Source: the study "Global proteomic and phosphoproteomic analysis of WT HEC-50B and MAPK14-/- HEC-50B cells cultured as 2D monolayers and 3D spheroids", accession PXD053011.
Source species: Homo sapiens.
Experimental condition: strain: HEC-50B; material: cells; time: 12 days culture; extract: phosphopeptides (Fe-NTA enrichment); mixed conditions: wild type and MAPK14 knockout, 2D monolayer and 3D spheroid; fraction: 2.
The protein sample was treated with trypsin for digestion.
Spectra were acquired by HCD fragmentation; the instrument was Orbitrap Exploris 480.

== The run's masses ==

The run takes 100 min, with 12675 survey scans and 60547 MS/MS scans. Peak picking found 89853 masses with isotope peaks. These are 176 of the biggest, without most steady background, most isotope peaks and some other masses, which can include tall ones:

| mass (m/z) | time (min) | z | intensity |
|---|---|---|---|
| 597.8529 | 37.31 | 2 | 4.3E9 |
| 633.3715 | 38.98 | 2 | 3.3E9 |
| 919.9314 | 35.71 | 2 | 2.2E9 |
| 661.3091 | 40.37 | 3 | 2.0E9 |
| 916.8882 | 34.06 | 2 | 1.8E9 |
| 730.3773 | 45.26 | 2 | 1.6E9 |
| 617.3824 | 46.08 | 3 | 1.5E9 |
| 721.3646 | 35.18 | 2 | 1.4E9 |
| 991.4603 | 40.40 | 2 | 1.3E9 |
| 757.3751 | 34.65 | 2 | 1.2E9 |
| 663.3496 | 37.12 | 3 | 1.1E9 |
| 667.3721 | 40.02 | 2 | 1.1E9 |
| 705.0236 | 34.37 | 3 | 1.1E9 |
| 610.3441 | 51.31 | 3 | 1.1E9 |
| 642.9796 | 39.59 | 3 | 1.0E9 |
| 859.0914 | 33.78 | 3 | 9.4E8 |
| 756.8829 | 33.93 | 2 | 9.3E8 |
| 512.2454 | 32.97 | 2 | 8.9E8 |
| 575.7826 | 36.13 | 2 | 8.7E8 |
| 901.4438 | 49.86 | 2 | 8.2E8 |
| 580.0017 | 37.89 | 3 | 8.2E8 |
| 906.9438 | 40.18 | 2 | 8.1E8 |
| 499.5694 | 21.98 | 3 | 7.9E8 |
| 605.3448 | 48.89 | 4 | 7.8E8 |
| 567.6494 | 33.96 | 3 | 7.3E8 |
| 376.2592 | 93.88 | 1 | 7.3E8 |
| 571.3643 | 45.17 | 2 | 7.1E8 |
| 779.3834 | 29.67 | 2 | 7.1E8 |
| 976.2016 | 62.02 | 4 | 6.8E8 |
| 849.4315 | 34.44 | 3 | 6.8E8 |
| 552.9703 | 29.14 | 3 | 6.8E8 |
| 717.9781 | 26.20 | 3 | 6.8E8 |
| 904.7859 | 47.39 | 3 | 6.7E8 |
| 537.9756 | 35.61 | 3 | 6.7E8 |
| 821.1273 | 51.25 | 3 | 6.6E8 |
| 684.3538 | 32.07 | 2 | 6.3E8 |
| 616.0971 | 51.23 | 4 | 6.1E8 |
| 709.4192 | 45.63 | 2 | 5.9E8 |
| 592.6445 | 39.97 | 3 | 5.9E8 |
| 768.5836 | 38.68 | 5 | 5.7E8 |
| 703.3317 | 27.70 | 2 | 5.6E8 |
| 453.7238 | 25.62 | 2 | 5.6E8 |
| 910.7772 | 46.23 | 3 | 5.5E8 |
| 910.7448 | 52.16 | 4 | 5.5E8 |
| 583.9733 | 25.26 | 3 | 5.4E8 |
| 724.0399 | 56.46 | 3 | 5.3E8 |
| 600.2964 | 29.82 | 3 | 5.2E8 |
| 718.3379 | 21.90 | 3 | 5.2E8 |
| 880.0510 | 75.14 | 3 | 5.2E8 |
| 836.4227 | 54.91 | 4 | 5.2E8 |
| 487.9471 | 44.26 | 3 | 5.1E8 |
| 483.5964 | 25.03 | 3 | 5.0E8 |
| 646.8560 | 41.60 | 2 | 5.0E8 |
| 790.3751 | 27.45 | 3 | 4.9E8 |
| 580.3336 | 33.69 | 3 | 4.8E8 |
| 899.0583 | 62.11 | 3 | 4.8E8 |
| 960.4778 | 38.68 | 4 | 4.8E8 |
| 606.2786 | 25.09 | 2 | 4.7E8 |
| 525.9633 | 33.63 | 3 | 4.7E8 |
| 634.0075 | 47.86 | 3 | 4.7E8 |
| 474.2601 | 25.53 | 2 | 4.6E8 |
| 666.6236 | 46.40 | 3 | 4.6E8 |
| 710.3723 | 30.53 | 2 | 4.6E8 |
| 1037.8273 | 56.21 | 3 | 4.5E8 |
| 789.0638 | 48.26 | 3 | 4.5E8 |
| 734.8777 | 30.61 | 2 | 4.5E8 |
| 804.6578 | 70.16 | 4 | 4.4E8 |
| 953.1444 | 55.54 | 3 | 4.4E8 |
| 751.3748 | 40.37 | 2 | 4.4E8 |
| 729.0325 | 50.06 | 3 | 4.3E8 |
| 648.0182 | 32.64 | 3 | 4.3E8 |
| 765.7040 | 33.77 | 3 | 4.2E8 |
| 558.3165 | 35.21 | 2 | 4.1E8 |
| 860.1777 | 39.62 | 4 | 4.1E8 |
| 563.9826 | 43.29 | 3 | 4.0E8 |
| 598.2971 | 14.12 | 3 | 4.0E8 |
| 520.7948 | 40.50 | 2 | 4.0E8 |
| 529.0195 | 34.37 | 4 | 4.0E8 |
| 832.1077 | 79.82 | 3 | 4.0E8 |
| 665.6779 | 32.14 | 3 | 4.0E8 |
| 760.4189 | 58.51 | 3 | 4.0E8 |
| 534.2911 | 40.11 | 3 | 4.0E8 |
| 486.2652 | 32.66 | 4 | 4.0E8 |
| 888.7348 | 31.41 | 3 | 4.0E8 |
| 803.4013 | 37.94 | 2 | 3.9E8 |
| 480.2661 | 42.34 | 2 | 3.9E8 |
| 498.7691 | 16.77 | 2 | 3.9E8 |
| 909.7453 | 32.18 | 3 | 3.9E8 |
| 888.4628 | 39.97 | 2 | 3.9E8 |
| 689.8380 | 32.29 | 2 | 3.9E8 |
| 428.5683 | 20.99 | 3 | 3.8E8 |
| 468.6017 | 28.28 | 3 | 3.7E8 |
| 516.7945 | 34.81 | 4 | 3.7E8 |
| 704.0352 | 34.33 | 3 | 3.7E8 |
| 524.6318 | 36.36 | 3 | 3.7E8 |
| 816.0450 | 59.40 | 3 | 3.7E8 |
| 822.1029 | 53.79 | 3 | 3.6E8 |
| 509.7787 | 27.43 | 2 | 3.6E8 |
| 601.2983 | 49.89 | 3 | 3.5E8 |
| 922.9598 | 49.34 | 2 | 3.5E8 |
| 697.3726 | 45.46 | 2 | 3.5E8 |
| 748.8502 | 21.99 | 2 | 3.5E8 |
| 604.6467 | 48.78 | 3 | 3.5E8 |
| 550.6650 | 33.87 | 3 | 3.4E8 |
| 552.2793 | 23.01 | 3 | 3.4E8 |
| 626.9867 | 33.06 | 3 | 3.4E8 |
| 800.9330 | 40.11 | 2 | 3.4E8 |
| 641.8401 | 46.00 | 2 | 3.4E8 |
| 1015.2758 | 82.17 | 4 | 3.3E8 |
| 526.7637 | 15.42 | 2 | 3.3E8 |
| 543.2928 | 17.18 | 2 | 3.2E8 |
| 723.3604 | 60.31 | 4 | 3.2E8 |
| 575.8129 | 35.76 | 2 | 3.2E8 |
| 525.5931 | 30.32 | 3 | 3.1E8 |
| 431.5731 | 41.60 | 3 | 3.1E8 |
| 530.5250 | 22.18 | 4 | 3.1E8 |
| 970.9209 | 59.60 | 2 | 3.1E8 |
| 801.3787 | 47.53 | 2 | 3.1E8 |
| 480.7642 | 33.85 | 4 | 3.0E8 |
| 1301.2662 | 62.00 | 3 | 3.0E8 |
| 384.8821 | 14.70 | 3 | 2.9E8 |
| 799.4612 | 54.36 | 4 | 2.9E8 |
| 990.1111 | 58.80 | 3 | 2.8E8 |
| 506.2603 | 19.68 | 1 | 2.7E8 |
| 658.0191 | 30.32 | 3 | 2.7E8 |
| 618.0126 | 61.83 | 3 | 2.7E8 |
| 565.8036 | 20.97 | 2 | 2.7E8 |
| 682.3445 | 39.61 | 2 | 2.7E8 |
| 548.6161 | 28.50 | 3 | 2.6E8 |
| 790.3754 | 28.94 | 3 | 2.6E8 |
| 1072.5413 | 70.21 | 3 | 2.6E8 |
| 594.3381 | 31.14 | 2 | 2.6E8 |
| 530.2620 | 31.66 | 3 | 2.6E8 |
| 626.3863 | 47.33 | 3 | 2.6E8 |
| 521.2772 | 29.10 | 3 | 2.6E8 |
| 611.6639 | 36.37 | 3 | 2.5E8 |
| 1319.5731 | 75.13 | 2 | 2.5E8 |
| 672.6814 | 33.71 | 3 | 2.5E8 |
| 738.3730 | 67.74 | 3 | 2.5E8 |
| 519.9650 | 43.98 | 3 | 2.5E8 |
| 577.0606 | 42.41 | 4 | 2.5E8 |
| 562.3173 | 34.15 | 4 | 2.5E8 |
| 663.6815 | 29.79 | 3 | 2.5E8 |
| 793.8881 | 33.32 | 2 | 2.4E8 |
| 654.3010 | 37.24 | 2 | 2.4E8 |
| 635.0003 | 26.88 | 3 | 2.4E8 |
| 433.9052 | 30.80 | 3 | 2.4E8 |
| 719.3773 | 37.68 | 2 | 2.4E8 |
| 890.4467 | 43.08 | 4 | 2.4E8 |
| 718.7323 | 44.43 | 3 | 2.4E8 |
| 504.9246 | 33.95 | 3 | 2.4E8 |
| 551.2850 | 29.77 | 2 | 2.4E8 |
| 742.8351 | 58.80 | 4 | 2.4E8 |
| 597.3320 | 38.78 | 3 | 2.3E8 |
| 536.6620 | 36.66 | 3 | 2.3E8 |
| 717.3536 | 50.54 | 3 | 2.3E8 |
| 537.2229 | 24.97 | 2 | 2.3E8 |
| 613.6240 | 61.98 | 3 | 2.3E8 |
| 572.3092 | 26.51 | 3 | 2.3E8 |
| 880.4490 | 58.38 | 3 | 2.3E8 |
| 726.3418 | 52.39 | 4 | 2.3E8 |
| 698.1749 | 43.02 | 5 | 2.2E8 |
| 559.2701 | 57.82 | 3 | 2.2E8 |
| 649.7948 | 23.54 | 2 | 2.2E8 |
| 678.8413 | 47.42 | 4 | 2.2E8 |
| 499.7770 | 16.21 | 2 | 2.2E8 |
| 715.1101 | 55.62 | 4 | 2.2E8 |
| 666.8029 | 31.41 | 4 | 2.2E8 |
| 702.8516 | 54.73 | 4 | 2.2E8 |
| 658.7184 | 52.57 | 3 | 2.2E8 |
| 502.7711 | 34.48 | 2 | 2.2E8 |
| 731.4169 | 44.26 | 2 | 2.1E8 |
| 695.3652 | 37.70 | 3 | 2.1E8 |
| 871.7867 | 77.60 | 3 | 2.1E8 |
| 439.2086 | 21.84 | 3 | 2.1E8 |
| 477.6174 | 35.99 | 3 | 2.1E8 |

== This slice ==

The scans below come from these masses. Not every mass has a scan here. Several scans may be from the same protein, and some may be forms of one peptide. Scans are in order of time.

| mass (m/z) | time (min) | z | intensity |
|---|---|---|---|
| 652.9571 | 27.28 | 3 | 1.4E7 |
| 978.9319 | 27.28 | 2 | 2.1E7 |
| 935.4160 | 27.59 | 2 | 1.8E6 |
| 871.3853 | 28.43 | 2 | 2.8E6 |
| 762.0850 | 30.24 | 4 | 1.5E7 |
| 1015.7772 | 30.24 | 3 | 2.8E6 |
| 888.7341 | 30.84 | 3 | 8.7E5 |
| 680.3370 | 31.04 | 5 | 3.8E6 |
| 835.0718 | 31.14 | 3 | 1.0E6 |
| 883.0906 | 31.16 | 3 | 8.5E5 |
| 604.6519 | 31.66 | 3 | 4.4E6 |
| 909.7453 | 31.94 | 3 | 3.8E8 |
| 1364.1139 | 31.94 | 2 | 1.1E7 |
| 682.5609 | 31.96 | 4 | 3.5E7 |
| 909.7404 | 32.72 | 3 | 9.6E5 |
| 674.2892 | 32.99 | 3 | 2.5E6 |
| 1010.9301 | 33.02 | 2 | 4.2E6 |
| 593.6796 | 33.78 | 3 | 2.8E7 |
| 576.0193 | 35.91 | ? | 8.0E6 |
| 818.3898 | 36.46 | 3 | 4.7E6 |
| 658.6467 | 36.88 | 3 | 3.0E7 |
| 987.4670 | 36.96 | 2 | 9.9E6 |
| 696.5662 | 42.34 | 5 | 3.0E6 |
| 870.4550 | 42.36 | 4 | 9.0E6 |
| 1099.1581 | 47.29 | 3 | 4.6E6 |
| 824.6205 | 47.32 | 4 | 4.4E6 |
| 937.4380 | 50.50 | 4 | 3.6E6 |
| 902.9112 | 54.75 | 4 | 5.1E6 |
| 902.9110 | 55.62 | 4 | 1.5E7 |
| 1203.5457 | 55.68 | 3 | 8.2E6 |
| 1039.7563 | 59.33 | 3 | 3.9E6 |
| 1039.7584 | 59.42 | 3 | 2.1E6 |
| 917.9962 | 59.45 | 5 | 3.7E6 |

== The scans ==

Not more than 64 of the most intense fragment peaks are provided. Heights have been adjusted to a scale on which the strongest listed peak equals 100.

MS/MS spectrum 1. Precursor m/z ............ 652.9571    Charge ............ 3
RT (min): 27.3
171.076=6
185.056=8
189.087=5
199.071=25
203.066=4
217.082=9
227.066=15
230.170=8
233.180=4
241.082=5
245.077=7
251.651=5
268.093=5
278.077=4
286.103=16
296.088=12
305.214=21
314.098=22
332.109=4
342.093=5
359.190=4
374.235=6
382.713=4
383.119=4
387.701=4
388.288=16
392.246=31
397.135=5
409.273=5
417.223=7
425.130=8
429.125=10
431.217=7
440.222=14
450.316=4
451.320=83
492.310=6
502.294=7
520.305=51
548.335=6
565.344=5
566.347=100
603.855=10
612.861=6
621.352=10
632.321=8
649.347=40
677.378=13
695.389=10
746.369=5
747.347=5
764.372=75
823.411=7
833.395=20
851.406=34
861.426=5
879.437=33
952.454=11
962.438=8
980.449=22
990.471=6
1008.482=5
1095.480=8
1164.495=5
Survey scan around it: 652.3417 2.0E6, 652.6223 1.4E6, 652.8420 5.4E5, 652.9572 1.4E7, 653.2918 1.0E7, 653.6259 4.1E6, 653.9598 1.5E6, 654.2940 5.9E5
Proposed peptide: [TMTpro]-SQEDSEDS[Phospho]EDK[TMTpro]
Confidence: 99%
Alternatives: none in contention
Matched peaks:
451.320  y1
566.347  y2
695.389  y3
392.246  b1
520.305  b2
649.347  b3
764.372  b4
851.406  b5
980.449  b6
1095.480  b7
548.335  y2-H2O
677.378  y3-H2O
382.713  y4-H3PO4²⁺
879.437  y5-H3PO4
440.222  y5-H3PO4²⁺
1008.482  y6-H3PO4
502.294  b2-H2O
632.321  b3-NH3
746.369  b4-H2O
747.347  b4-NH3
833.395  b5-H2O
962.438  b6-H2O
1164.495  b8-H3PO4
492.310  a2
621.352  a3
823.411  a5
952.454  a6
185.056  int. DS-H2O
189.087  int. SE-CO
199.071  int. SE-H2O
203.066  int. DS
217.082  int. SE
227.066  int. ED-H2O
245.077  int. ED
314.098  int. EDS-H2O
332.109  int. EDS
305.214  whole tag

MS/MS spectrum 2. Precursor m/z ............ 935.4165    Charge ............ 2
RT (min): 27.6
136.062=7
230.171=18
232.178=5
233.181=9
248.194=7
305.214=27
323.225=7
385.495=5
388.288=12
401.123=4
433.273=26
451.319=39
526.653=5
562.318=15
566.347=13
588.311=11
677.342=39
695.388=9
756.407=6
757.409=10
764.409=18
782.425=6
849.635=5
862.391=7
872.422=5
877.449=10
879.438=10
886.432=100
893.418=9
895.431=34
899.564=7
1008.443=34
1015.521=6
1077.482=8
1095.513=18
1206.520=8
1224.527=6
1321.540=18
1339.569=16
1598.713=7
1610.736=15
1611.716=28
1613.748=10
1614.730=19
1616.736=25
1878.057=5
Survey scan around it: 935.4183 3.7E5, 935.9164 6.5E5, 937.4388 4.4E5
Relative to scan 1, this peptide measures about 87.03 Da lighter. Recurring here: scan 1's y1, y2 and y3. Shifted by that mass: that scan's b2 to 433.273 (b1 here), b3 to 562.318 (b2 here), b4 to 677.342 (b3 here), b6 to 893.418 (b5 here), b7 to 1008.443 (b6 here).
Proposed peptide: [TMTpro]-QEDSEDS[Phospho]EDK[TMTpro]
Confidence: 99%
Alternatives: none in contention
Matched peaks:
451.319  y1
566.347  y2
695.388  y3
862.391  y4
433.273  b1
562.318  b2
677.342  b3
893.418  b5
1008.443  b6
764.409  y4-H3PO4
879.438  y5-H3PO4
1095.513  y7-H3PO4
1321.540  b9-H3PO4
886.432  precursor-H3PO4²⁺
305.214  whole tag

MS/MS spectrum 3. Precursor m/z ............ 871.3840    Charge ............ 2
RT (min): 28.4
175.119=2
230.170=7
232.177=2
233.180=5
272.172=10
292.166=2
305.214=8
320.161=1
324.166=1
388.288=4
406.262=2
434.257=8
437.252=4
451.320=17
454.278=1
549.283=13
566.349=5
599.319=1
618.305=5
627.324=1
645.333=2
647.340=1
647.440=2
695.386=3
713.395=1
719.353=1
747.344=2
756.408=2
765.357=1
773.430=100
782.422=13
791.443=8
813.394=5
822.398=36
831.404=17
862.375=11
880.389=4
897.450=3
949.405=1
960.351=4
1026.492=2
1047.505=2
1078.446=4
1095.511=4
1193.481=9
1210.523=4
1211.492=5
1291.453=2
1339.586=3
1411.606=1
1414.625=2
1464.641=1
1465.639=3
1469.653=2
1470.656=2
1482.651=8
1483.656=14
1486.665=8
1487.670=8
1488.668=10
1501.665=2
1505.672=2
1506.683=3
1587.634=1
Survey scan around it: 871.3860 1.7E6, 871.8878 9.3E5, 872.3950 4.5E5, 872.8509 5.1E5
Compared with scan 2, this peptide measures about 128.07 Da lighter. Recurring here: that scan's y1, y2 and y3. Moved by the same mass: scan 2's b2 to 434.257 (b1 here), b3 to 549.283 (b2 here).
Proposed peptide: [TMTpro]-EDS[Phospho]EDSEDK[TMTpro]
Confidence: 99%
Alternatives: none in contention
Matched peaks:
451.320  y1
566.349  y2
695.386  y3
782.422  y4
897.450  y5
1026.492  y6
1193.481  y7
434.257  b1
549.283  b2
960.351  b5
1291.453  b8
1095.511  y7-H3PO4
618.305  b3-H3PO4
747.344  b4-H3PO4
949.405  b6-H3PO4
1078.446  b7-H3PO4
406.262  a1
822.398  precursor-H3PO4²⁺
862.375  precursor-H2O²⁺
305.214  whole tag

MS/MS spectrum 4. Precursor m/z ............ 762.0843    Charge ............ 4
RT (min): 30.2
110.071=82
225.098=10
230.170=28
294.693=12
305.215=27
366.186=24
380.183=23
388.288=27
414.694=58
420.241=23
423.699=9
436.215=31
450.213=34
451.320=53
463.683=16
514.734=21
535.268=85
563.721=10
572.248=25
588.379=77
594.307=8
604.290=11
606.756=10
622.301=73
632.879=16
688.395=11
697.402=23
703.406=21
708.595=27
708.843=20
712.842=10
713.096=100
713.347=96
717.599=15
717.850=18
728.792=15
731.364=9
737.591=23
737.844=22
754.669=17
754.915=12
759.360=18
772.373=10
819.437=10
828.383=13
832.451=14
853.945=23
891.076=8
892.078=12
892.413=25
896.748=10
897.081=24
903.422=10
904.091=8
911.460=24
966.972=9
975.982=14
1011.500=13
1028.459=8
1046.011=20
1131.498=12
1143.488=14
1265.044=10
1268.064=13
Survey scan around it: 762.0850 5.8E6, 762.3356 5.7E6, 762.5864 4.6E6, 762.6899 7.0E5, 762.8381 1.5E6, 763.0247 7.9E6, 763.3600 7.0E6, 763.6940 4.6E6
Proposed peptide: [TMTpro]-DDSHS[Phospho]AEDS[Phospho]EDEK[TMTpro]EDHK[TMTpro]
Confidence: 99%
Alternatives: none in contention
Matched peaks:
451.320  y1
588.379  y2
294.693  y2²⁺
703.406  y3
832.451  y4
632.879  y5²⁺
697.402  y6²⁺
754.915  y7²⁺
819.437  y8²⁺
420.241  b1
535.268  b2
622.301  b3
759.360  b4
380.183  b4²⁺
463.683  b5²⁺
563.721  b7²⁺
688.395  y6-H2O²⁺
853.945  y9-H3PO4²⁺
911.460  y10-H3PO4²⁺
975.982  y11-H3PO4²⁺
1011.500  y12-H3PO4²⁺
604.290  b3-H2O
828.383  b5-H3PO4
414.694  b5-H3PO4²⁺
450.213  b6-H3PO4²⁺
1028.459  b7-H3PO4
514.734  b7-H3PO4²⁺
1143.488  b8-H3PO4
572.248  b8-H3PO4²⁺
594.307  a3
731.364  a4
737.591  precursor-H3PO4⁴⁺
225.098  int. SH
110.071  immonium H
305.215  whole tag
737.844  precursor-H3PO4⁴⁺ M+1

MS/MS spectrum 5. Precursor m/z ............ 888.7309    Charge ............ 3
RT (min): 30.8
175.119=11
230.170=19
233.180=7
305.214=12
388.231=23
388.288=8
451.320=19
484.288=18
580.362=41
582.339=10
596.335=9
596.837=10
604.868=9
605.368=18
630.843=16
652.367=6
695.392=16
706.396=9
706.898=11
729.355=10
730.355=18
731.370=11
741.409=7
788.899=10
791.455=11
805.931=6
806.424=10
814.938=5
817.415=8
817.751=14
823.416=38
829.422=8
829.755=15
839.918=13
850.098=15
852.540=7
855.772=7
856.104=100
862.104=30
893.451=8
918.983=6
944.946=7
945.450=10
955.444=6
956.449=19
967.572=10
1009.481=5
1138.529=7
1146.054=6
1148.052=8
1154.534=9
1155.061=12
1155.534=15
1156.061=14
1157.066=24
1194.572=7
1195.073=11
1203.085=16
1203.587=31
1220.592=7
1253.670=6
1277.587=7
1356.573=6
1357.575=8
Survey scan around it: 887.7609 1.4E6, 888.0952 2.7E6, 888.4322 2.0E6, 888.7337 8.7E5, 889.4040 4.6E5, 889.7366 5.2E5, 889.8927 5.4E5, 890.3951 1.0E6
Proposed peptide: [TMTpro]-K[TMTpro]DDSHS[Phospho]AEDS[Phospho]EDEK[TMTpro]
Confidence: 98%
Alternatives: none in contention
Matched peaks:
451.320  y1
580.362  y2
695.392  y3
852.540  b2
967.572  b3
484.288  b3²⁺
596.335  b5²⁺
806.424  y4-H2O
893.451  y5-H3PO4
630.843  b6-H3PO4²⁺
305.214  whole tag
596.837  b5²⁺ M+1

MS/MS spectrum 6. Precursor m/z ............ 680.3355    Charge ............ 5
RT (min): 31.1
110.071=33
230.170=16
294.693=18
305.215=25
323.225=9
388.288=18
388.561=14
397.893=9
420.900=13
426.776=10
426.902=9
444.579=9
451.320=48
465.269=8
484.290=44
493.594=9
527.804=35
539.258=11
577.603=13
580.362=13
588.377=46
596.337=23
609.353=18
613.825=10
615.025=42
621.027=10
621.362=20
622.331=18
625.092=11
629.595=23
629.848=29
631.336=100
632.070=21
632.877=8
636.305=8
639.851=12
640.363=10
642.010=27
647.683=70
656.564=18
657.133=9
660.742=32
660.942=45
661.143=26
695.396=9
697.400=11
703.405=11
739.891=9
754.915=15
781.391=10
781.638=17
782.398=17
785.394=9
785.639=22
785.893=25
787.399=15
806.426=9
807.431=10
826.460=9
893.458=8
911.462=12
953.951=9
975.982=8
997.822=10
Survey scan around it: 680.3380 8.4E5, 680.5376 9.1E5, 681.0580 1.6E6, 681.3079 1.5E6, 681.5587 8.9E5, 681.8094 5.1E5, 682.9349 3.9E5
Compared with scan 4, this peptide measures about 352.33 Da heavier. The peaks in common include scan 4's y1, y2, y2²⁺, y3, y5²⁺, y6²⁺ and y7²⁺. Moved by the same mass, divided by the ion's charge: that scan's b5²⁺ to 639.851 (b6²⁺ here), b7²⁺ to 739.891 (b8²⁺ here).
Proposed peptide: [TMTpro]-K[TMTpro]DDSHSAEDS[Phospho]EDEK[TMTpro]EDHK[TMTpro]
Confidence: 99%
Alternatives: none in contention
Matched peaks:
451.320  y1
588.377  y2
294.693  y2²⁺
703.405  y3
632.877  y5²⁺
697.400  y6²⁺
465.269  y6³⁺
754.915  y7²⁺
426.776  b2²⁺
484.290  b3²⁺
527.804  b4²⁺
596.337  b5²⁺
397.893  b5³⁺
639.851  b6²⁺
426.902  b6³⁺
739.891  b8²⁺
493.594  b8³⁺
911.462  y10-H3PO4²⁺
975.982  y11-H3PO4²⁺
631.336  b6-NH3²⁺
953.951  b12-H3PO4²⁺
660.742  precursor-H3PO4⁵⁺
806.426  int. EDEK[TMTpro]
110.071  immonium H
305.215  whole tag
660.942  precursor-H3PO4⁵⁺ M+1
661.143  precursor-H3PO4⁵⁺ M+2

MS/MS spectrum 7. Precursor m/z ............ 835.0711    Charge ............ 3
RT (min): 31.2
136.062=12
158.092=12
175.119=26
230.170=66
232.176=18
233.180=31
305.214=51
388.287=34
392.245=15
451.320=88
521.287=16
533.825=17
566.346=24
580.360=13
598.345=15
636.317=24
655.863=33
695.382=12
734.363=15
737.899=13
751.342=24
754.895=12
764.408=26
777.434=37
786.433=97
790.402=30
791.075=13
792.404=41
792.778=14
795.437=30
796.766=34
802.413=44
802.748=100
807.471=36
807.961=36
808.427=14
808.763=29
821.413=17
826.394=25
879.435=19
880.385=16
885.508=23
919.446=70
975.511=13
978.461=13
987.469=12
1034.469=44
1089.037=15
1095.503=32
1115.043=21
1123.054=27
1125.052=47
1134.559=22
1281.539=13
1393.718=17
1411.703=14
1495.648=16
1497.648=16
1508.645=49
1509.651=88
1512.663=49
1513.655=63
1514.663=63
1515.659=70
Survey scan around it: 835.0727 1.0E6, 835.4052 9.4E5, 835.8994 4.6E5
Against scan 1, the neutral mass is about 546.34 Da heavier. Shared peaks include scan 1's y1, y2 and y3.
Proposed peptide: [TMTpro]-K[TMTpro]NSQEDSEDS[Phospho]EDK[TMTpro]
Confidence: 98%
Alternatives: none in contention
Matched peaks:
451.320  y1
566.346  y2
695.382  y3
533.825  b4²⁺
598.345  b5²⁺
655.863  b6²⁺
821.413  b9²⁺
764.408  y4-H3PO4
879.435  y5-H3PO4
1095.503  y7-H3PO4
754.895  b8-H2O²⁺
802.413  precursor-H3PO4³⁺
305.214  whole tag
802.748  precursor-H3PO4³⁺ M+1

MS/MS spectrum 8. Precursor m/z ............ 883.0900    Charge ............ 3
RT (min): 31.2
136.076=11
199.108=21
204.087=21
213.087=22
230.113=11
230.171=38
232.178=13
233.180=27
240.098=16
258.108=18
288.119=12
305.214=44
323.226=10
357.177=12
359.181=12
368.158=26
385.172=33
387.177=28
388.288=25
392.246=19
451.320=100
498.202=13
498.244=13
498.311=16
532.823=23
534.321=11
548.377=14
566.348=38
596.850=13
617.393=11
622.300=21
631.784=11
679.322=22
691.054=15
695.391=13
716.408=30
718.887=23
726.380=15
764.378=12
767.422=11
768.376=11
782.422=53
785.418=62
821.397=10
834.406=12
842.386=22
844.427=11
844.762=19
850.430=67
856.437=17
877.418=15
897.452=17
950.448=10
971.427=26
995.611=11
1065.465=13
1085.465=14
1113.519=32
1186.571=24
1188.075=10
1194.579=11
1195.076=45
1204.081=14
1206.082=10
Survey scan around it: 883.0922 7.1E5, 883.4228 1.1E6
Relative to scan 7, the neutral mass is about 144.06 Da heavier. The two peak together, so the shorter may have broken off the longer in the ion source. Shared peaks include scan 7's y1, y2 and y3.
Proposed peptide: [TMTpro]-SGK[TMTpro]NS[Phospho]QEDSEDSEDK[TMTpro]
Confidence: 99%
Alternatives: none in contention
Matched peaks:
451.320  y1
566.348  y2
695.391  y3
782.422  y4
897.452  y5
1113.519  y7
392.246  b1
995.611  b4
498.311  b4²⁺
532.823  b5-H3PO4²⁺
596.850  b6-H3PO4²⁺
718.887  b8-H3PO4²⁺
850.430  precursor-H3PO4³⁺
877.418  precursor-NH3³⁺
305.214  whole tag

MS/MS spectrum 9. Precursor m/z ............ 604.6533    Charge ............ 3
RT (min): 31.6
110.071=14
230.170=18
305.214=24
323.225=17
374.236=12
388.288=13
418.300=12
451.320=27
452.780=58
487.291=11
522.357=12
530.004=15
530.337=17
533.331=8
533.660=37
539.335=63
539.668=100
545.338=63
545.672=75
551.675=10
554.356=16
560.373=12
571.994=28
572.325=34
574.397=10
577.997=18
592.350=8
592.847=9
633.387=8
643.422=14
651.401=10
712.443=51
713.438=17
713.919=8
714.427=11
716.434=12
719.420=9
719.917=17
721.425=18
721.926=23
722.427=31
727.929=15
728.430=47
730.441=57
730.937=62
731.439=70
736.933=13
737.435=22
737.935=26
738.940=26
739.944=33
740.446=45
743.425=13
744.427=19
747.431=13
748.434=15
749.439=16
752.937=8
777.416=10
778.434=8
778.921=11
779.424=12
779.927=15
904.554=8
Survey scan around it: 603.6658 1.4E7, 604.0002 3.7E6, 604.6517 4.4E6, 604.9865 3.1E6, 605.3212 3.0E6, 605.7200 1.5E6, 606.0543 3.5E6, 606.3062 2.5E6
Proposed peptide: [TMTpro]-IRS[Phospho]S[Phospho]PREAK[TMTpro]
Confidence: 90%
Alternatives: none in contention
Matched peaks:
451.320  y1
522.357  y2
651.401  y3
904.554  y5
452.780  y5²⁺
418.300  b1
574.397  b2
633.387  y3-H2O
487.291  y6-H3PO4²⁺
643.422  b3-H3PO4
571.994  precursor-H3PO4³⁺
305.214  whole tag
572.325  precursor-H3PO4³⁺ M+1

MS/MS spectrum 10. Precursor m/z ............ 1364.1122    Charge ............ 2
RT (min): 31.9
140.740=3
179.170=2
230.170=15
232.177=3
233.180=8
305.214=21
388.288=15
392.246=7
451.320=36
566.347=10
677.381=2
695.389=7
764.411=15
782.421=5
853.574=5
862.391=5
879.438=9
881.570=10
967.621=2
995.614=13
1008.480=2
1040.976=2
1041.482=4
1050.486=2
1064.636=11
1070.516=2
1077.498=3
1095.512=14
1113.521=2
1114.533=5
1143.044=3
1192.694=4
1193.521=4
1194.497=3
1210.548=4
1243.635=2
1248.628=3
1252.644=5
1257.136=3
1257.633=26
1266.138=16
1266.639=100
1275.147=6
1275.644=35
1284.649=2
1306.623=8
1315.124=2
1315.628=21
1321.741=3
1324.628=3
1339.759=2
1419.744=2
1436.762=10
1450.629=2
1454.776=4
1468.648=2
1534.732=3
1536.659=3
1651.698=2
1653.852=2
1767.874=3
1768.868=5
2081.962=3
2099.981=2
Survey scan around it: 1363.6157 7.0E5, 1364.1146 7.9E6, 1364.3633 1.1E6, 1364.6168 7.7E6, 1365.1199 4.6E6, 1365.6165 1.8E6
Against scan 8, the neutral mass is about 79.96 Da heavier. Shared peaks include that scan's b1, b4, y1, y2 and y3. Moved by the same mass: scan 8's y4 to 862.391.
Proposed peptide: [TMTpro]-SGK[TMTpro]NS[Phospho]QEDSEDS[Phospho]EDK[TMTpro]
Confidence: 99%
Alternatives: none in contention
Matched peaks:
451.320  y1
566.347  y2
695.389  y3
862.391  y4
392.246  b1
881.570  b3
995.614  b4
1534.732  b8
677.381  y3-H2O
764.411  y4-H3PO4
879.438  y5-H3PO4
1008.480  y6-H3PO4
1095.512  y7-H3PO4
1210.548  y8-H3PO4
1064.636  b5-H3PO4
1192.694  b6-H3PO4
1321.741  b7-H3PO4
1436.762  b8-H3PO4
1767.874  b11-H3PO4
853.574  a3
967.621  a4
1315.124  precursor-H3PO4²⁺
305.214  whole tag
1768.868  b11-H3PO4 M+1

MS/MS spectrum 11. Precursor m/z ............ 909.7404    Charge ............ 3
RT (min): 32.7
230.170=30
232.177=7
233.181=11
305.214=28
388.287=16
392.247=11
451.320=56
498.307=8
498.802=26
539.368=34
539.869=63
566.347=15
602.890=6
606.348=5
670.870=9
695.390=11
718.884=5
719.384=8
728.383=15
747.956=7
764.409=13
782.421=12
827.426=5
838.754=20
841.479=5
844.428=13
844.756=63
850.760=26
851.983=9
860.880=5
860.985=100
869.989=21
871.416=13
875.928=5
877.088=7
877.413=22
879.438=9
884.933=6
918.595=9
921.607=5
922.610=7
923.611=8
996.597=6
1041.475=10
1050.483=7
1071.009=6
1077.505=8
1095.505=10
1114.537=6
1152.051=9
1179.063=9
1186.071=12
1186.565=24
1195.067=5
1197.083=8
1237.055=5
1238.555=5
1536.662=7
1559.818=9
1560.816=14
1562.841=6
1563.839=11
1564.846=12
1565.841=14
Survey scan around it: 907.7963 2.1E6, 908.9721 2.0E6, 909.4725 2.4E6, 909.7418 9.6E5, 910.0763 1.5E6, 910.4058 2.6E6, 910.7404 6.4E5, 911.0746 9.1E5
The same neutral mass as scan 10, in a different charge state. Shared peaks include scan 10's b1, y1, y2 and y3.
Proposed peptide: [TMTpro]-SGK[TMTpro]NS[Phospho]QEDSEDS[Phospho]EDK[TMTpro]
Confidence: 60%
Alternatives: [TMTpro]-SGK[TMTpro]NS[Phospho]QEDS[Phospho]EDSEDK[TMTpro] (25%)
Matched peaks, assuming the first:
451.320  y1
566.347  y2
695.390  y3
392.247  b1
498.307  b4²⁺
764.409  y4-H3PO4
879.438  y5-H3PO4
1095.505  y7-H3PO4
718.884  b8-H3PO4²⁺
877.088  precursor-H3PO4³⁺
305.214  whole tag
719.384  b8-H3PO4²⁺ M+1

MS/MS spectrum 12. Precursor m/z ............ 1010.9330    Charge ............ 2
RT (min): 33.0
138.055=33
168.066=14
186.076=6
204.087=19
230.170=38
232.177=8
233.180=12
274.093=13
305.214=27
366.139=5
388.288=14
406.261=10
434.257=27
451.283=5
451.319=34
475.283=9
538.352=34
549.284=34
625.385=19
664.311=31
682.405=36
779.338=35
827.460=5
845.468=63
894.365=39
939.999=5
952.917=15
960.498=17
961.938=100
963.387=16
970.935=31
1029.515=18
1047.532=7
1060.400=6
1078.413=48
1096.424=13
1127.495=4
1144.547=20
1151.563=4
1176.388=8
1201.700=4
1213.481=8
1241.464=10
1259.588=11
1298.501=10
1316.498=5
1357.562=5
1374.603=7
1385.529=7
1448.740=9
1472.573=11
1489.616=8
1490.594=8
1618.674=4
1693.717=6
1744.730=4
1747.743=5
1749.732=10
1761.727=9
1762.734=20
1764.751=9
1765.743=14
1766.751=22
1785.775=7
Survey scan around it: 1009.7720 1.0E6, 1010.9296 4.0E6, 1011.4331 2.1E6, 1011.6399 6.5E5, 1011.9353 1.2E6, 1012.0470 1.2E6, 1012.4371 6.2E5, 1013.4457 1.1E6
Proposed peptide: [TMTpro]-EDDDDS[Phospho]DYGSSK[TMTpro]
Confidence: 99%
Alternatives: none in contention
Matched peaks:
451.319  y1
538.352  y2
625.385  y3
682.405  y4
845.468  y5
960.498  y6
1127.495  y7
1472.573  y10
434.257  b1
549.284  b2
664.311  b3
779.338  b4
894.365  b5
1176.388  b7
827.460  y5-H2O
1029.515  y7-H3PO4
1144.547  y8-H3PO4
1374.603  y10-H3PO4
1489.616  y11-H3PO4
963.387  b6-H3PO4
1078.413  b7-H3PO4
1298.501  b9-H3PO4
1385.529  b10-H3PO4
406.261  a1
961.938  precursor-H3PO4²⁺
305.214  whole tag

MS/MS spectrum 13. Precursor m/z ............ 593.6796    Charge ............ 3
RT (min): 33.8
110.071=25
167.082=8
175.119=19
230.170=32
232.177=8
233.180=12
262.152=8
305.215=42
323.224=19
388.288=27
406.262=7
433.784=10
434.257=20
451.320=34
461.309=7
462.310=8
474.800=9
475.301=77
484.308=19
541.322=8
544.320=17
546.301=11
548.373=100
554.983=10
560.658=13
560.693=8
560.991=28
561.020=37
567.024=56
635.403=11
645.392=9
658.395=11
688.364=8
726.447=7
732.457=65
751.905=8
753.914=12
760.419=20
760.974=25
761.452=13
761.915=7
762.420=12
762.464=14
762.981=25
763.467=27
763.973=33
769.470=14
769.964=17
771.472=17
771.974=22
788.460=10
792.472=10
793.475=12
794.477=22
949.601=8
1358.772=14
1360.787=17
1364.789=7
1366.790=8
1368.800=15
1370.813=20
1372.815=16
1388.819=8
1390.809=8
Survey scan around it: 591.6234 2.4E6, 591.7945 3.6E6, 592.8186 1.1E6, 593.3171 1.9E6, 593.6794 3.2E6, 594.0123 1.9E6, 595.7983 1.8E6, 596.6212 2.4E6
Proposed peptide: [TMTpro]-EK[TMTpro]T[Phospho]PSPK[TMTpro]
Confidence: 99%
Alternatives: none in contention
Matched peaks:
451.320  y1
548.373  y2
635.403  y3
732.457  y4
434.257  b1
433.784  b2²⁺
949.601  b3-H3PO4
475.301  b3-H3PO4²⁺
406.262  a1
561.020  precursor-H3PO4³⁺
305.215  whole tag

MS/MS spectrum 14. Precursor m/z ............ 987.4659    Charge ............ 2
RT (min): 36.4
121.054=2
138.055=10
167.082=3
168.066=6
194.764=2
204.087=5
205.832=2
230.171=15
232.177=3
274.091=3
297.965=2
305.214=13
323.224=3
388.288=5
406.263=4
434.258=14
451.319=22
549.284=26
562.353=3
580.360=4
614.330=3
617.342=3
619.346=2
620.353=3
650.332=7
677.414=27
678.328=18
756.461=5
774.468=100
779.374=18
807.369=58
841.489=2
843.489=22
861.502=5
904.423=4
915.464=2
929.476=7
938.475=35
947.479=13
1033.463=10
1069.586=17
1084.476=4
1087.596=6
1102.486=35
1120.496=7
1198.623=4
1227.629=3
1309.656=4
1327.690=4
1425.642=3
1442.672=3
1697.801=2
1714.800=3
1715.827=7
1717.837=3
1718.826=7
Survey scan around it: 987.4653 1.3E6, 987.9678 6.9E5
Proposed peptide: [TMTpro]-EDEEPES[Phospho]PPEK[TMTpro]
Confidence: 99%
Alternatives: none in contention
Matched peaks:
451.319  y1
580.360  y2
677.414  y3
774.468  y4
1425.642  y9
434.258  b1
549.284  b2
678.328  b3
807.369  b4
904.423  b5
1033.463  b6
562.353  y2-H2O
756.461  y4-H2O
843.489  y5-H3PO4
1069.586  y7-H3PO4
1198.623  y8-H3PO4
1102.486  b7-H3PO4
406.263  a1
650.332  a3
779.374  a4
938.475  precursor-H3PO4²⁺
305.214  whole tag

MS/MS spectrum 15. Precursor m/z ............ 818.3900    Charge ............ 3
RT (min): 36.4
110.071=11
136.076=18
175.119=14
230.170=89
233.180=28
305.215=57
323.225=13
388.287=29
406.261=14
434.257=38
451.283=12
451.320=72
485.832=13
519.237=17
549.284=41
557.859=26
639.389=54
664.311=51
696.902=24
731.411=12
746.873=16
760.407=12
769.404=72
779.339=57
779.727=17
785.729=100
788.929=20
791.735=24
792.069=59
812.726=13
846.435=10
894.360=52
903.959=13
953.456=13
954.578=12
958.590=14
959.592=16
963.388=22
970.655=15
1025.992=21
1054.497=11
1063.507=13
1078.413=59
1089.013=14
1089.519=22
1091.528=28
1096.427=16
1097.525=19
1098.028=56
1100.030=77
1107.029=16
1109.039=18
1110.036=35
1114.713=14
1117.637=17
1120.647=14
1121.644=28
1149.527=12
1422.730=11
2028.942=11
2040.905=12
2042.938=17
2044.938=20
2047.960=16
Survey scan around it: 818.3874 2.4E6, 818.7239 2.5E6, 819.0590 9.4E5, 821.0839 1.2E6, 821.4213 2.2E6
Relative to scan 12, this peptide measures about 432.30 Da heavier. The peaks in common include that scan's b1, b2, b3, b4, b5 and y1. Moved by the same mass: that scan's y2 to 970.655 (y3 here), y4 to 1114.713 (y5 here).
Proposed peptide: [TMTpro]-EDDDDS[Phospho]DYGSSK[TMTpro]K[TMTpro]
Confidence: 99%
Alternatives: none in contention
Matched peaks:
451.320  y1
970.655  y3
485.832  y3²⁺
1114.713  y5
557.859  y5²⁺
639.389  y6²⁺
696.902  y7²⁺
434.257  b1
549.284  b2
664.311  b3
779.339  b4
894.360  b5
731.411  y8-H3PO4²⁺
788.929  y9-H3PO4²⁺
846.435  y10-H3PO4²⁺
903.959  y11-H3PO4²⁺
963.388  b6-H3PO4
1078.413  b7-H3PO4
406.261  a1
785.729  precursor-H3PO4³⁺
136.076  immonium Y
305.215  whole tag

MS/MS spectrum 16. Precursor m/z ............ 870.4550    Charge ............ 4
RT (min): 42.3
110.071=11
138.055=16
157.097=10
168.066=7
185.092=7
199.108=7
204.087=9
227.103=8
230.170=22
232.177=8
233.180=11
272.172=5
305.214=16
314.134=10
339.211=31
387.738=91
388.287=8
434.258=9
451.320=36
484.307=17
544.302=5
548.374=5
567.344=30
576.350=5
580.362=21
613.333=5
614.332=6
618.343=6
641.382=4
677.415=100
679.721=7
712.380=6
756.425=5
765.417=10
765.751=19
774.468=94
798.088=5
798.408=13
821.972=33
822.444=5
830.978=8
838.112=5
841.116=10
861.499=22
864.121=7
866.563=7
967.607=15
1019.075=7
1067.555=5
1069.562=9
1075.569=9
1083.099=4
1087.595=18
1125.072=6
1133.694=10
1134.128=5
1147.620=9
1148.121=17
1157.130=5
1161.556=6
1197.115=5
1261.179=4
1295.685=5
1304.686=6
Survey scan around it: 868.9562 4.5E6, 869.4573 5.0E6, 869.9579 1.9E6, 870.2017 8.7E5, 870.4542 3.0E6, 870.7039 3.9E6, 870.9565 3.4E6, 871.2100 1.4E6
Relative to scan 14, this peptide measures about 1504.87 Da heavier. The peaks in common include that scan's b1, y1, y2, y3 and y4.
Proposed peptide: [TMTpro]-EK[TMTpro]TPS[Phospho]PK[TMTpro]EEDEEPESPPEK[TMTpro]
Confidence: 99%
Alternatives: none in contention
Matched peaks:
451.320  y1
580.362  y2
677.415  y3
339.211  y3²⁺
774.468  y4
387.738  y4²⁺
861.499  y5
1087.595  y7
544.302  y7²⁺
434.258  b1
866.563  b2
967.607  b3
484.307  b3²⁺
567.344  b5-H3PO4²⁺
1083.099  b11-H3PO4²⁺
1147.620  b12-H3PO4²⁺
157.097  int. SP-CO
185.092  int. SP
199.108  int. TP
227.103  int. EP
314.134  int. PES
798.408  int. K[TMTpro]TPS[Phospho]
305.214  whole tag
1148.121  b12-H3PO4²⁺ M+1

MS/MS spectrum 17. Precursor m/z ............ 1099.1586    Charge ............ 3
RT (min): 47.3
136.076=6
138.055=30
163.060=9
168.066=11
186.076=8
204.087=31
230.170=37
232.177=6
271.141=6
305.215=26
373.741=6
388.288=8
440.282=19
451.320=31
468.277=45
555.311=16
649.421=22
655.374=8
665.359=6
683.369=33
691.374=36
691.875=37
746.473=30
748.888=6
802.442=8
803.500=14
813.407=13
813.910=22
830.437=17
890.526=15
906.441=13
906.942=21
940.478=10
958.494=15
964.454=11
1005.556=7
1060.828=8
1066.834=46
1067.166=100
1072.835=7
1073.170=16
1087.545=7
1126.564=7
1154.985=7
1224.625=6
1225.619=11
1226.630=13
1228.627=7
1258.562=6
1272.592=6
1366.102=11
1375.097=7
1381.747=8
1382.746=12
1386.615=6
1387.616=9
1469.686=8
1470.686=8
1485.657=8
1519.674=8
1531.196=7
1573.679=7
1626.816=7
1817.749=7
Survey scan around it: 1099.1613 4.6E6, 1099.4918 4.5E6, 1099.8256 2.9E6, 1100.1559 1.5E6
Proposed peptide: [TMTpro]-YSQFQES[Phospho]DDADEDYGRDSGPPTK[TMTpro]
Confidence: 99%
Alternatives: none in contention
Matched peaks:
451.320  y1
649.421  y3
746.473  y4
373.741  y4²⁺
803.500  y5
890.526  y6
1005.556  y7
1381.747  y10
691.374  y10²⁺
748.888  y11²⁺
813.407  y12²⁺
906.441  y14²⁺
468.277  b1
555.311  b2
683.369  b3
830.437  b4
958.494  b5
1087.545  b6
665.359  b3-H2O
940.478  b5-H2O
1386.615  b9-H3PO4
440.282  a1
655.374  a3
802.442  a4
136.076  immonium Y
305.215  whole tag
691.875  y10²⁺ M+1
813.910  y12²⁺ M+1
906.942  y14²⁺ M+1
1382.746  y10 M+1
1387.616  b9-H3PO4 M+1

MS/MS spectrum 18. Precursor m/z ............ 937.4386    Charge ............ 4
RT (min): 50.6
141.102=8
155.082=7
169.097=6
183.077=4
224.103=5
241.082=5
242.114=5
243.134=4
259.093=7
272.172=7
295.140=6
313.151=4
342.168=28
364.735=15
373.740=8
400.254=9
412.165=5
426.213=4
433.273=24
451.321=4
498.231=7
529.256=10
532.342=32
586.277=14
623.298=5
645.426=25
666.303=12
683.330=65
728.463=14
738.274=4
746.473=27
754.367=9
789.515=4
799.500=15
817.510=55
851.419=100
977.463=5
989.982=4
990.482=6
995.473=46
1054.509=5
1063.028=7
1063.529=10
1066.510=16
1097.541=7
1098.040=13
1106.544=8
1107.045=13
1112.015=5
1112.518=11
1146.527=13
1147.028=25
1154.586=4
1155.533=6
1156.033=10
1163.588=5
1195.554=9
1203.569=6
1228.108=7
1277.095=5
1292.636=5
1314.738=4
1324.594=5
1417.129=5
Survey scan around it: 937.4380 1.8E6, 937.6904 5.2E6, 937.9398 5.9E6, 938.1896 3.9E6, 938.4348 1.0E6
Proposed peptide: [TMTpro]-QVLTAPGSAGQPRS[Phospho]EDEDSLEEAGSPAPGPC[Carbamidomethyl]PR
Confidence: 80%
Alternatives: [TMTpro]-QVLTAPGS[Phospho]AGQPRSEDEDSLEEAGSPAPGPC[Carbamidomethyl]PR (15%)
Matched peaks, assuming the first:
272.172  y2
529.256  y4
586.277  y5
683.330  y6
342.168  y6²⁺
754.367  y7
851.419  y8
426.213  y8²⁺
995.473  y10
1066.510  y11
1195.554  y12
1324.594  y13
433.273  b1
532.342  b2
645.426  b3
746.473  b4
817.510  b5
1314.738  b11
989.982  b16²⁺
1054.509  b17²⁺
1112.015  b18²⁺
1155.533  b19²⁺
666.303  y6-NH3
977.463  y10-H2O
728.463  b4-H2O
799.500  b5-H2O
1063.028  b18-H3PO4²⁺
1106.544  b19-H3PO4²⁺
1146.527  b19-H2O²⁺
1147.028  b19-NH3²⁺
1203.569  b20-NH3²⁺
789.515  a5
141.102  int. AP-CO
155.082  int. PG
169.097  int. AP
224.103  int. PGS-H2O
241.082  int. EE-H2O
242.114  int. PGS
243.134  int. LE
259.093  int. EE
313.151  int. APGS
412.165  int. PGPC[Carbamidomethyl]
498.231  int. PGSAGQ
990.482  b16²⁺ M+1
1063.529  b18-H3PO4²⁺ M+1
1107.045  b19-H3PO4²⁺ M+1
1112.518  b18²⁺ M+1
1156.033  b19²⁺ M+1

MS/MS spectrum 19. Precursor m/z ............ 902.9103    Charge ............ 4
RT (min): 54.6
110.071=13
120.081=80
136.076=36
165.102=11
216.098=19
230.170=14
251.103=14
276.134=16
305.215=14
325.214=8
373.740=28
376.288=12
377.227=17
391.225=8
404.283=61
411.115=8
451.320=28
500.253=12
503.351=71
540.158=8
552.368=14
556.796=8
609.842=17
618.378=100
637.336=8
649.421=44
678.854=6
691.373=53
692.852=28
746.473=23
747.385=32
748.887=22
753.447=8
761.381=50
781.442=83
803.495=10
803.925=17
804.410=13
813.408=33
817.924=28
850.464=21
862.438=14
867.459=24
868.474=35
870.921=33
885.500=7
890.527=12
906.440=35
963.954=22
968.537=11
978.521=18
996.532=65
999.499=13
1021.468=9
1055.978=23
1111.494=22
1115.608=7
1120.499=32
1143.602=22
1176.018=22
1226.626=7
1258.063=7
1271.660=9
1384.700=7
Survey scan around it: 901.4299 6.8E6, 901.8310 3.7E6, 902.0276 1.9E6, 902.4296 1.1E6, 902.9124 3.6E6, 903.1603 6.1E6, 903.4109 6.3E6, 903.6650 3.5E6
Compared with scan 17, the neutral mass is about 313.16 Da heavier. Recurring here: scan 17's y4, y4²⁺, y5, y6, y10²⁺, y11²⁺, y12²⁺ and y14²⁺. Shifted by that mass: that scan's b1 to 781.442 (b4 here), b2 to 868.474 (b5 here), b3 to 996.532 (b6 here), b4 to 1143.602 (b7 here), b5 to 1271.660 (b8 here).
Proposed peptide: [TMTpro]-VVDYSQFQES[Phospho]DDADEDYGRDSGPPTK[TMTpro]
Confidence: 99%
Alternatives: none in contention
Matched peaks:
451.320  y1
552.368  y2
649.421  y3
325.214  y3²⁺
746.473  y4
373.740  y4²⁺
803.495  y5
890.527  y6
609.842  y9²⁺
691.373  y10²⁺
748.887  y11²⁺
813.408  y12²⁺
870.921  y13²⁺
906.440  y14²⁺
963.954  y15²⁺
1021.468  y16²⁺
404.283  b1
503.351  b2
618.378  b3
781.442  b4
868.474  b5
996.532  b6
1143.602  b7
1271.660  b8
804.410  y12-H2O²⁺
1055.978  y17-H3PO4²⁺
1120.499  y18-H3PO4²⁺
1258.063  y20-H3PO4²⁺
850.464  b5-H2O
978.521  b6-H2O
376.288  a1
753.447  a4
968.537  a6
1115.608  a7
216.098  int. SQ
251.103  int. YS
276.134  int. QF
120.081  immonium F
136.076  immonium Y
305.215  whole tag

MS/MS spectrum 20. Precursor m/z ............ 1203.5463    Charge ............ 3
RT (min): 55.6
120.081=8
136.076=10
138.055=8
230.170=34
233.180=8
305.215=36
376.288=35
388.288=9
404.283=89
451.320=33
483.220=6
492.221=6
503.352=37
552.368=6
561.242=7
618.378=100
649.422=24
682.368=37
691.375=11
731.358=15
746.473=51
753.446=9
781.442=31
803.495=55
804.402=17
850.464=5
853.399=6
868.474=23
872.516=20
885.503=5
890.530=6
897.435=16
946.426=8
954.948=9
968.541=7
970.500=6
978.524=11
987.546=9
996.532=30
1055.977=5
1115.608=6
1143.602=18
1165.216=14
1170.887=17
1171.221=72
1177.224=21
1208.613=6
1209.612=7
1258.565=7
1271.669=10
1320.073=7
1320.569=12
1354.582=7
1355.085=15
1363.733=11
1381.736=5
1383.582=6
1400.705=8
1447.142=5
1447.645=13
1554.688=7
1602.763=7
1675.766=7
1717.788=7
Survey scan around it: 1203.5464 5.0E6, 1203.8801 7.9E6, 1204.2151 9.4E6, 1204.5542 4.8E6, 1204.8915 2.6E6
The same neutral mass as scan 19, at another charge. A modification may sit on another residue here, which would move the fragments between the two sites. The peaks in common include scan 19's b6, b7, b8, y1, y2, y3, y4 and y5.
Proposed peptide: [TMTpro]-VVDYSQFQESDDADEDYGRDS[Phospho]GPPTK[TMTpro]
Confidence: 99%
Alternatives: none in contention
Matched peaks:
451.320  y1
552.368  y2
649.422  y3
746.473  y4
803.495  y5
970.500  y6
731.358  y10²⁺
853.399  y12²⁺
946.426  y14²⁺
404.283  b1
503.352  b2
618.378  b3
781.442  b4
868.474  b5
996.532  b6
1143.602  b7
1271.669  b8
1400.705  b9
1602.763  b11
1717.788  b12
1320.073  b20²⁺
872.516  y6-H3PO4
987.546  y7-H3PO4
1363.733  y10-H3PO4
682.368  y10-H3PO4²⁺
804.402  y12-H3PO4²⁺
897.435  y14-H3PO4²⁺
954.948  y15-H3PO4²⁺
1055.977  y17-H3PO4²⁺
1447.142  y23-H3PO4²⁺
850.464  b5-H2O
978.524  b6-H2O
1354.582  b21-H3PO4²⁺
376.288  a1
753.446  a4
968.541  a6
1115.608  a7
1170.887  precursor-H3PO4³⁺
492.221  int. DYGR
120.081  immonium F
136.076  immonium Y
305.215  whole tag
1320.569  b20²⁺ M+1
1355.085  b21-H3PO4²⁺ M+1
1447.645  y23-H3PO4²⁺ M+1

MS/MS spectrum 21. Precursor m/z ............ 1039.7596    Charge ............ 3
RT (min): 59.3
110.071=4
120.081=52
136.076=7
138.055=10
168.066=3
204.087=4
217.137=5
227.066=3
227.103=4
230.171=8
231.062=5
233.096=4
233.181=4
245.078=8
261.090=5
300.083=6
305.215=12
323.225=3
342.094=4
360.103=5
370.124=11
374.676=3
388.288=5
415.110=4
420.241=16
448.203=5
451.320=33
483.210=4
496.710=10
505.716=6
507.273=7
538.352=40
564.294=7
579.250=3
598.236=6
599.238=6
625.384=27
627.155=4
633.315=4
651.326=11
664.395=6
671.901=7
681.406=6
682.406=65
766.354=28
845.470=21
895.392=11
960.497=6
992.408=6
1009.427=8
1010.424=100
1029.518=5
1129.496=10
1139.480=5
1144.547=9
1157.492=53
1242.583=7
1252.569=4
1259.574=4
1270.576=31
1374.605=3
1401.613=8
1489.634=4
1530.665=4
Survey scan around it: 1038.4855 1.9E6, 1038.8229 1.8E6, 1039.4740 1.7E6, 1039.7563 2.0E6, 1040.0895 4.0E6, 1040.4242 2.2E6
Relative to scan 12, the neutral mass is about 1096.41 Da heavier. The peaks in common include that scan's y1, y2, y3, y4, y5 and y6. Shifted by that mass: scan 12's b1 to 1530.665 (b11 here).
Proposed peptide: [TMTpro]-DSGSDEDFLMEDDDDS[Phospho]DYGSSK[TMTpro]
Confidence: 99%
Alternatives: none in contention
Matched peaks:
451.320  y1
538.352  y2
625.384  y3
682.406  y4
845.470  y5
960.497  y6
420.241  b1
507.273  b2
564.294  b3
651.326  b4
766.354  b5
895.392  b6
1010.424  b7
1157.492  b8
1270.576  b9
1401.613  b10
1530.665  b11
664.395  y4-H2O
1029.518  y7-H3PO4
1144.547  y8-H3PO4
1259.574  y9-H3PO4
1374.605  y10-H3PO4
1489.634  y11-H3PO4
633.315  b4-H2O
992.408  b7-H2O
1139.480  b8-H2O
1252.569  b9-H2O
1129.496  a8
1242.583  a9
227.066  int. DE-H2O
231.062  int. DD
233.096  int. ME-CO
245.078  int. DE
261.090  int. ME
342.094  int. DED-H2O
360.103  int. DED
120.081  immonium F
136.076  immonium Y
305.215  whole tag

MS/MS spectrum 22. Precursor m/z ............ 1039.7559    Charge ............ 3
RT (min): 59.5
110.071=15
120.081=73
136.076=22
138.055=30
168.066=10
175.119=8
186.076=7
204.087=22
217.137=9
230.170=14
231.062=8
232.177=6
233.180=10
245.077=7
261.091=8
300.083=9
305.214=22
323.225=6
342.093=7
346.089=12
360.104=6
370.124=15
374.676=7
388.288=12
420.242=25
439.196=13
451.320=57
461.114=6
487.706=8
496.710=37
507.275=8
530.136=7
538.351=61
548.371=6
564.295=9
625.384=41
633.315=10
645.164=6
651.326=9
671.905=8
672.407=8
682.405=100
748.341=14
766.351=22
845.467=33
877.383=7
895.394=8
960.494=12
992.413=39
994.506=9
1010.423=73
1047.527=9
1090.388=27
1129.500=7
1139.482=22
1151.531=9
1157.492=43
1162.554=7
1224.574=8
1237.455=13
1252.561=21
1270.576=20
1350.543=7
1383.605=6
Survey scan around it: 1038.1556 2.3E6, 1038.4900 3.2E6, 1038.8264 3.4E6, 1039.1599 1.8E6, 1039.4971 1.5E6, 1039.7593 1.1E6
The same precursor as scan 21 and at about the same time. A modification may sit on another residue here, which would move the fragments between the two sites. The peaks in common include scan 21's b2, b3, y1, y2, y3, y4, y5 and y6.
Proposed peptide: [TMTpro]-DSGS[Phospho]DEDFLMEDDDDSDYGSSK[TMTpro]
Confidence: 99%
Alternatives: none in contention
Matched peaks:
451.320  y1
538.351  y2
625.384  y3
682.405  y4
845.467  y5
960.494  y6
1047.527  y7
1162.554  y8
420.242  b1
507.275  b2
564.295  b3
1090.388  b7
1237.455  b8
1350.543  b9
633.315  b4-H3PO4
748.341  b5-H3PO4
877.383  b6-H3PO4
992.413  b7-H3PO4
1139.482  b8-H3PO4
1252.561  b9-H3PO4
1383.605  b10-H3PO4
231.062  int. DD
245.077  int. DE
261.091  int. ME
342.093  int. DED-H2O
346.089  int. DDD
360.104  int. DED
461.114  int. DDDD
120.081  immonium F
136.076  immonium Y
305.214  whole tag

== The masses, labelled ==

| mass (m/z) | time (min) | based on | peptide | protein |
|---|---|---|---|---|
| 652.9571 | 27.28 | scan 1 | [TMTpro]-SQEDSEDS[Phospho]EDK[TMTpro] | NUCKS1 |
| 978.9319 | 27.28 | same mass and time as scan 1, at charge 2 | [TMTpro]-SQEDSEDS[Phospho]EDK[TMTpro] | NUCKS1 |
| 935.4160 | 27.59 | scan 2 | [TMTpro]-QEDSEDS[Phospho]EDK[TMTpro] | NUCKS1 |
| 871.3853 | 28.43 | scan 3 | [TMTpro]-EDS[Phospho]EDSEDK[TMTpro] | NUCKS1 |
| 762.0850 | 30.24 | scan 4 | [TMTpro]-DDSHS[Phospho]AEDS[Phospho]EDEK[TMTpro]EDHK[TMTpro] | NUCKS1 |
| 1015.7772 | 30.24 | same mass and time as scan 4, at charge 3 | [TMTpro]-DDSHS[Phospho]AEDS[Phospho]EDEK[TMTpro]EDHK[TMTpro] | NUCKS1 |
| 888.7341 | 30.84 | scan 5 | [TMTpro]-K[TMTpro]DDSHS[Phospho]AEDS[Phospho]EDEK[TMTpro] | NUCKS1 |
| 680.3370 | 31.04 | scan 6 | [TMTpro]-K[TMTpro]DDSHSAEDS[Phospho]EDEK[TMTpro]EDHK[TMTpro] | NUCKS1 |
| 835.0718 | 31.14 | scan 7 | [TMTpro]-K[TMTpro]NSQEDSEDS[Phospho]EDK[TMTpro] | NUCKS1 |
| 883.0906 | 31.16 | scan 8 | [TMTpro]-SGK[TMTpro]NS[Phospho]QEDSEDSEDK[TMTpro] | NUCKS1 |
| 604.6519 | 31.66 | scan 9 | [TMTpro]-IRS[Phospho]S[Phospho]PREAK[TMTpro] | NUCKS1 |
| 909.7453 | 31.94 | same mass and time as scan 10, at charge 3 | [TMTpro]-SGK[TMTpro]NS[Phospho]QEDSEDS[Phospho]EDK[TMTpro] | NUCKS1 |
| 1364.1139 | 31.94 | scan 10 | [TMTpro]-SGK[TMTpro]NS[Phospho]QEDSEDS[Phospho]EDK[TMTpro] | NUCKS1 |
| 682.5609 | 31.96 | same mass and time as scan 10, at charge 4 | [TMTpro]-SGK[TMTpro]NS[Phospho]QEDSEDS[Phospho]EDK[TMTpro] | NUCKS1 |
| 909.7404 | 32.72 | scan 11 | [TMTpro]-SGK[TMTpro]NS[Phospho]QEDSEDS[Phospho]EDK[TMTpro] (site uncertain) | NUCKS1 |
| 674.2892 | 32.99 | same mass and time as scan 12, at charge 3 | [TMTpro]-EDDDDS[Phospho]DYGSSK[TMTpro] | NUCKS1 |
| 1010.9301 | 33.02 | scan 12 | [TMTpro]-EDDDDS[Phospho]DYGSSK[TMTpro] | NUCKS1 |
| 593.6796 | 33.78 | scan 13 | [TMTpro]-EK[TMTpro]T[Phospho]PSPK[TMTpro] | NUCKS1 |
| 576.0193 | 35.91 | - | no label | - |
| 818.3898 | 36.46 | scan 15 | [TMTpro]-EDDDDS[Phospho]DYGSSK[TMTpro]K[TMTpro] | NUCKS1 |
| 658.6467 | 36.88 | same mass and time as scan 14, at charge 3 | [TMTpro]-EDEEPES[Phospho]PPEK[TMTpro] | NUCKS1 |
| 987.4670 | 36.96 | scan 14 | [TMTpro]-EDEEPES[Phospho]PPEK[TMTpro] | NUCKS1 |
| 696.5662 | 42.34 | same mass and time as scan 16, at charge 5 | [TMTpro]-EK[TMTpro]TPS[Phospho]PK[TMTpro]EEDEEPESPPEK[TMTpro] | NUCKS1 |
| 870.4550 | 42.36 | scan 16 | [TMTpro]-EK[TMTpro]TPS[Phospho]PK[TMTpro]EEDEEPESPPEK[TMTpro] | NUCKS1 |
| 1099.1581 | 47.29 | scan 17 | [TMTpro]-YSQFQES[Phospho]DDADEDYGRDSGPPTK[TMTpro] | NUCKS1 |
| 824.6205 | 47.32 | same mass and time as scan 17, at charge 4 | [TMTpro]-YSQFQES[Phospho]DDADEDYGRDSGPPTK[TMTpro] | NUCKS1 |
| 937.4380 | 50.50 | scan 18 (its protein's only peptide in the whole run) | [TMTpro]-QVLTAPGSAGQPRS[Phospho]EDEDSLEEAGSPAPGPC[Carbamidomethyl]PR (site uncertain) | KLHDC4 (rests on one peptide) |
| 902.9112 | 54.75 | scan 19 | [TMTpro]-VVDYSQFQES[Phospho]DDADEDYGRDSGPPTK[TMTpro] | NUCKS1 |
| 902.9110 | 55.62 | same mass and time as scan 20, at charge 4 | [TMTpro]-VVDYSQFQESDDADEDYGRDS[Phospho]GPPTK[TMTpro] | NUCKS1 |
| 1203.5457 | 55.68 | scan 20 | [TMTpro]-VVDYSQFQESDDADEDYGRDS[Phospho]GPPTK[TMTpro] | NUCKS1 |
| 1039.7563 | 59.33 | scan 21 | [TMTpro]-DSGSDEDFLMEDDDDS[Phospho]DYGSSK[TMTpro] | NUCKS1 |
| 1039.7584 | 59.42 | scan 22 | [TMTpro]-DSGS[Phospho]DEDFLMEDDDDSDYGSSK[TMTpro] | NUCKS1 |
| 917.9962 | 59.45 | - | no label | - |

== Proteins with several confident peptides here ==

- Scans 1, 2, 3, 4, 5, 6, 7, 8, 9, 10, 11, 12, 13, 14, 15, 16, 17, 19, 20, 21 and 22: 17 peptides of Nuclear ubiquitous casein and cyclin-dependent kinase substrate 1 (NUCKS1, Q9H1E3). These scans cover residues 10-35, 37-45, 50-64, 70-87, 129-151 and 200-218 of its 243 residues.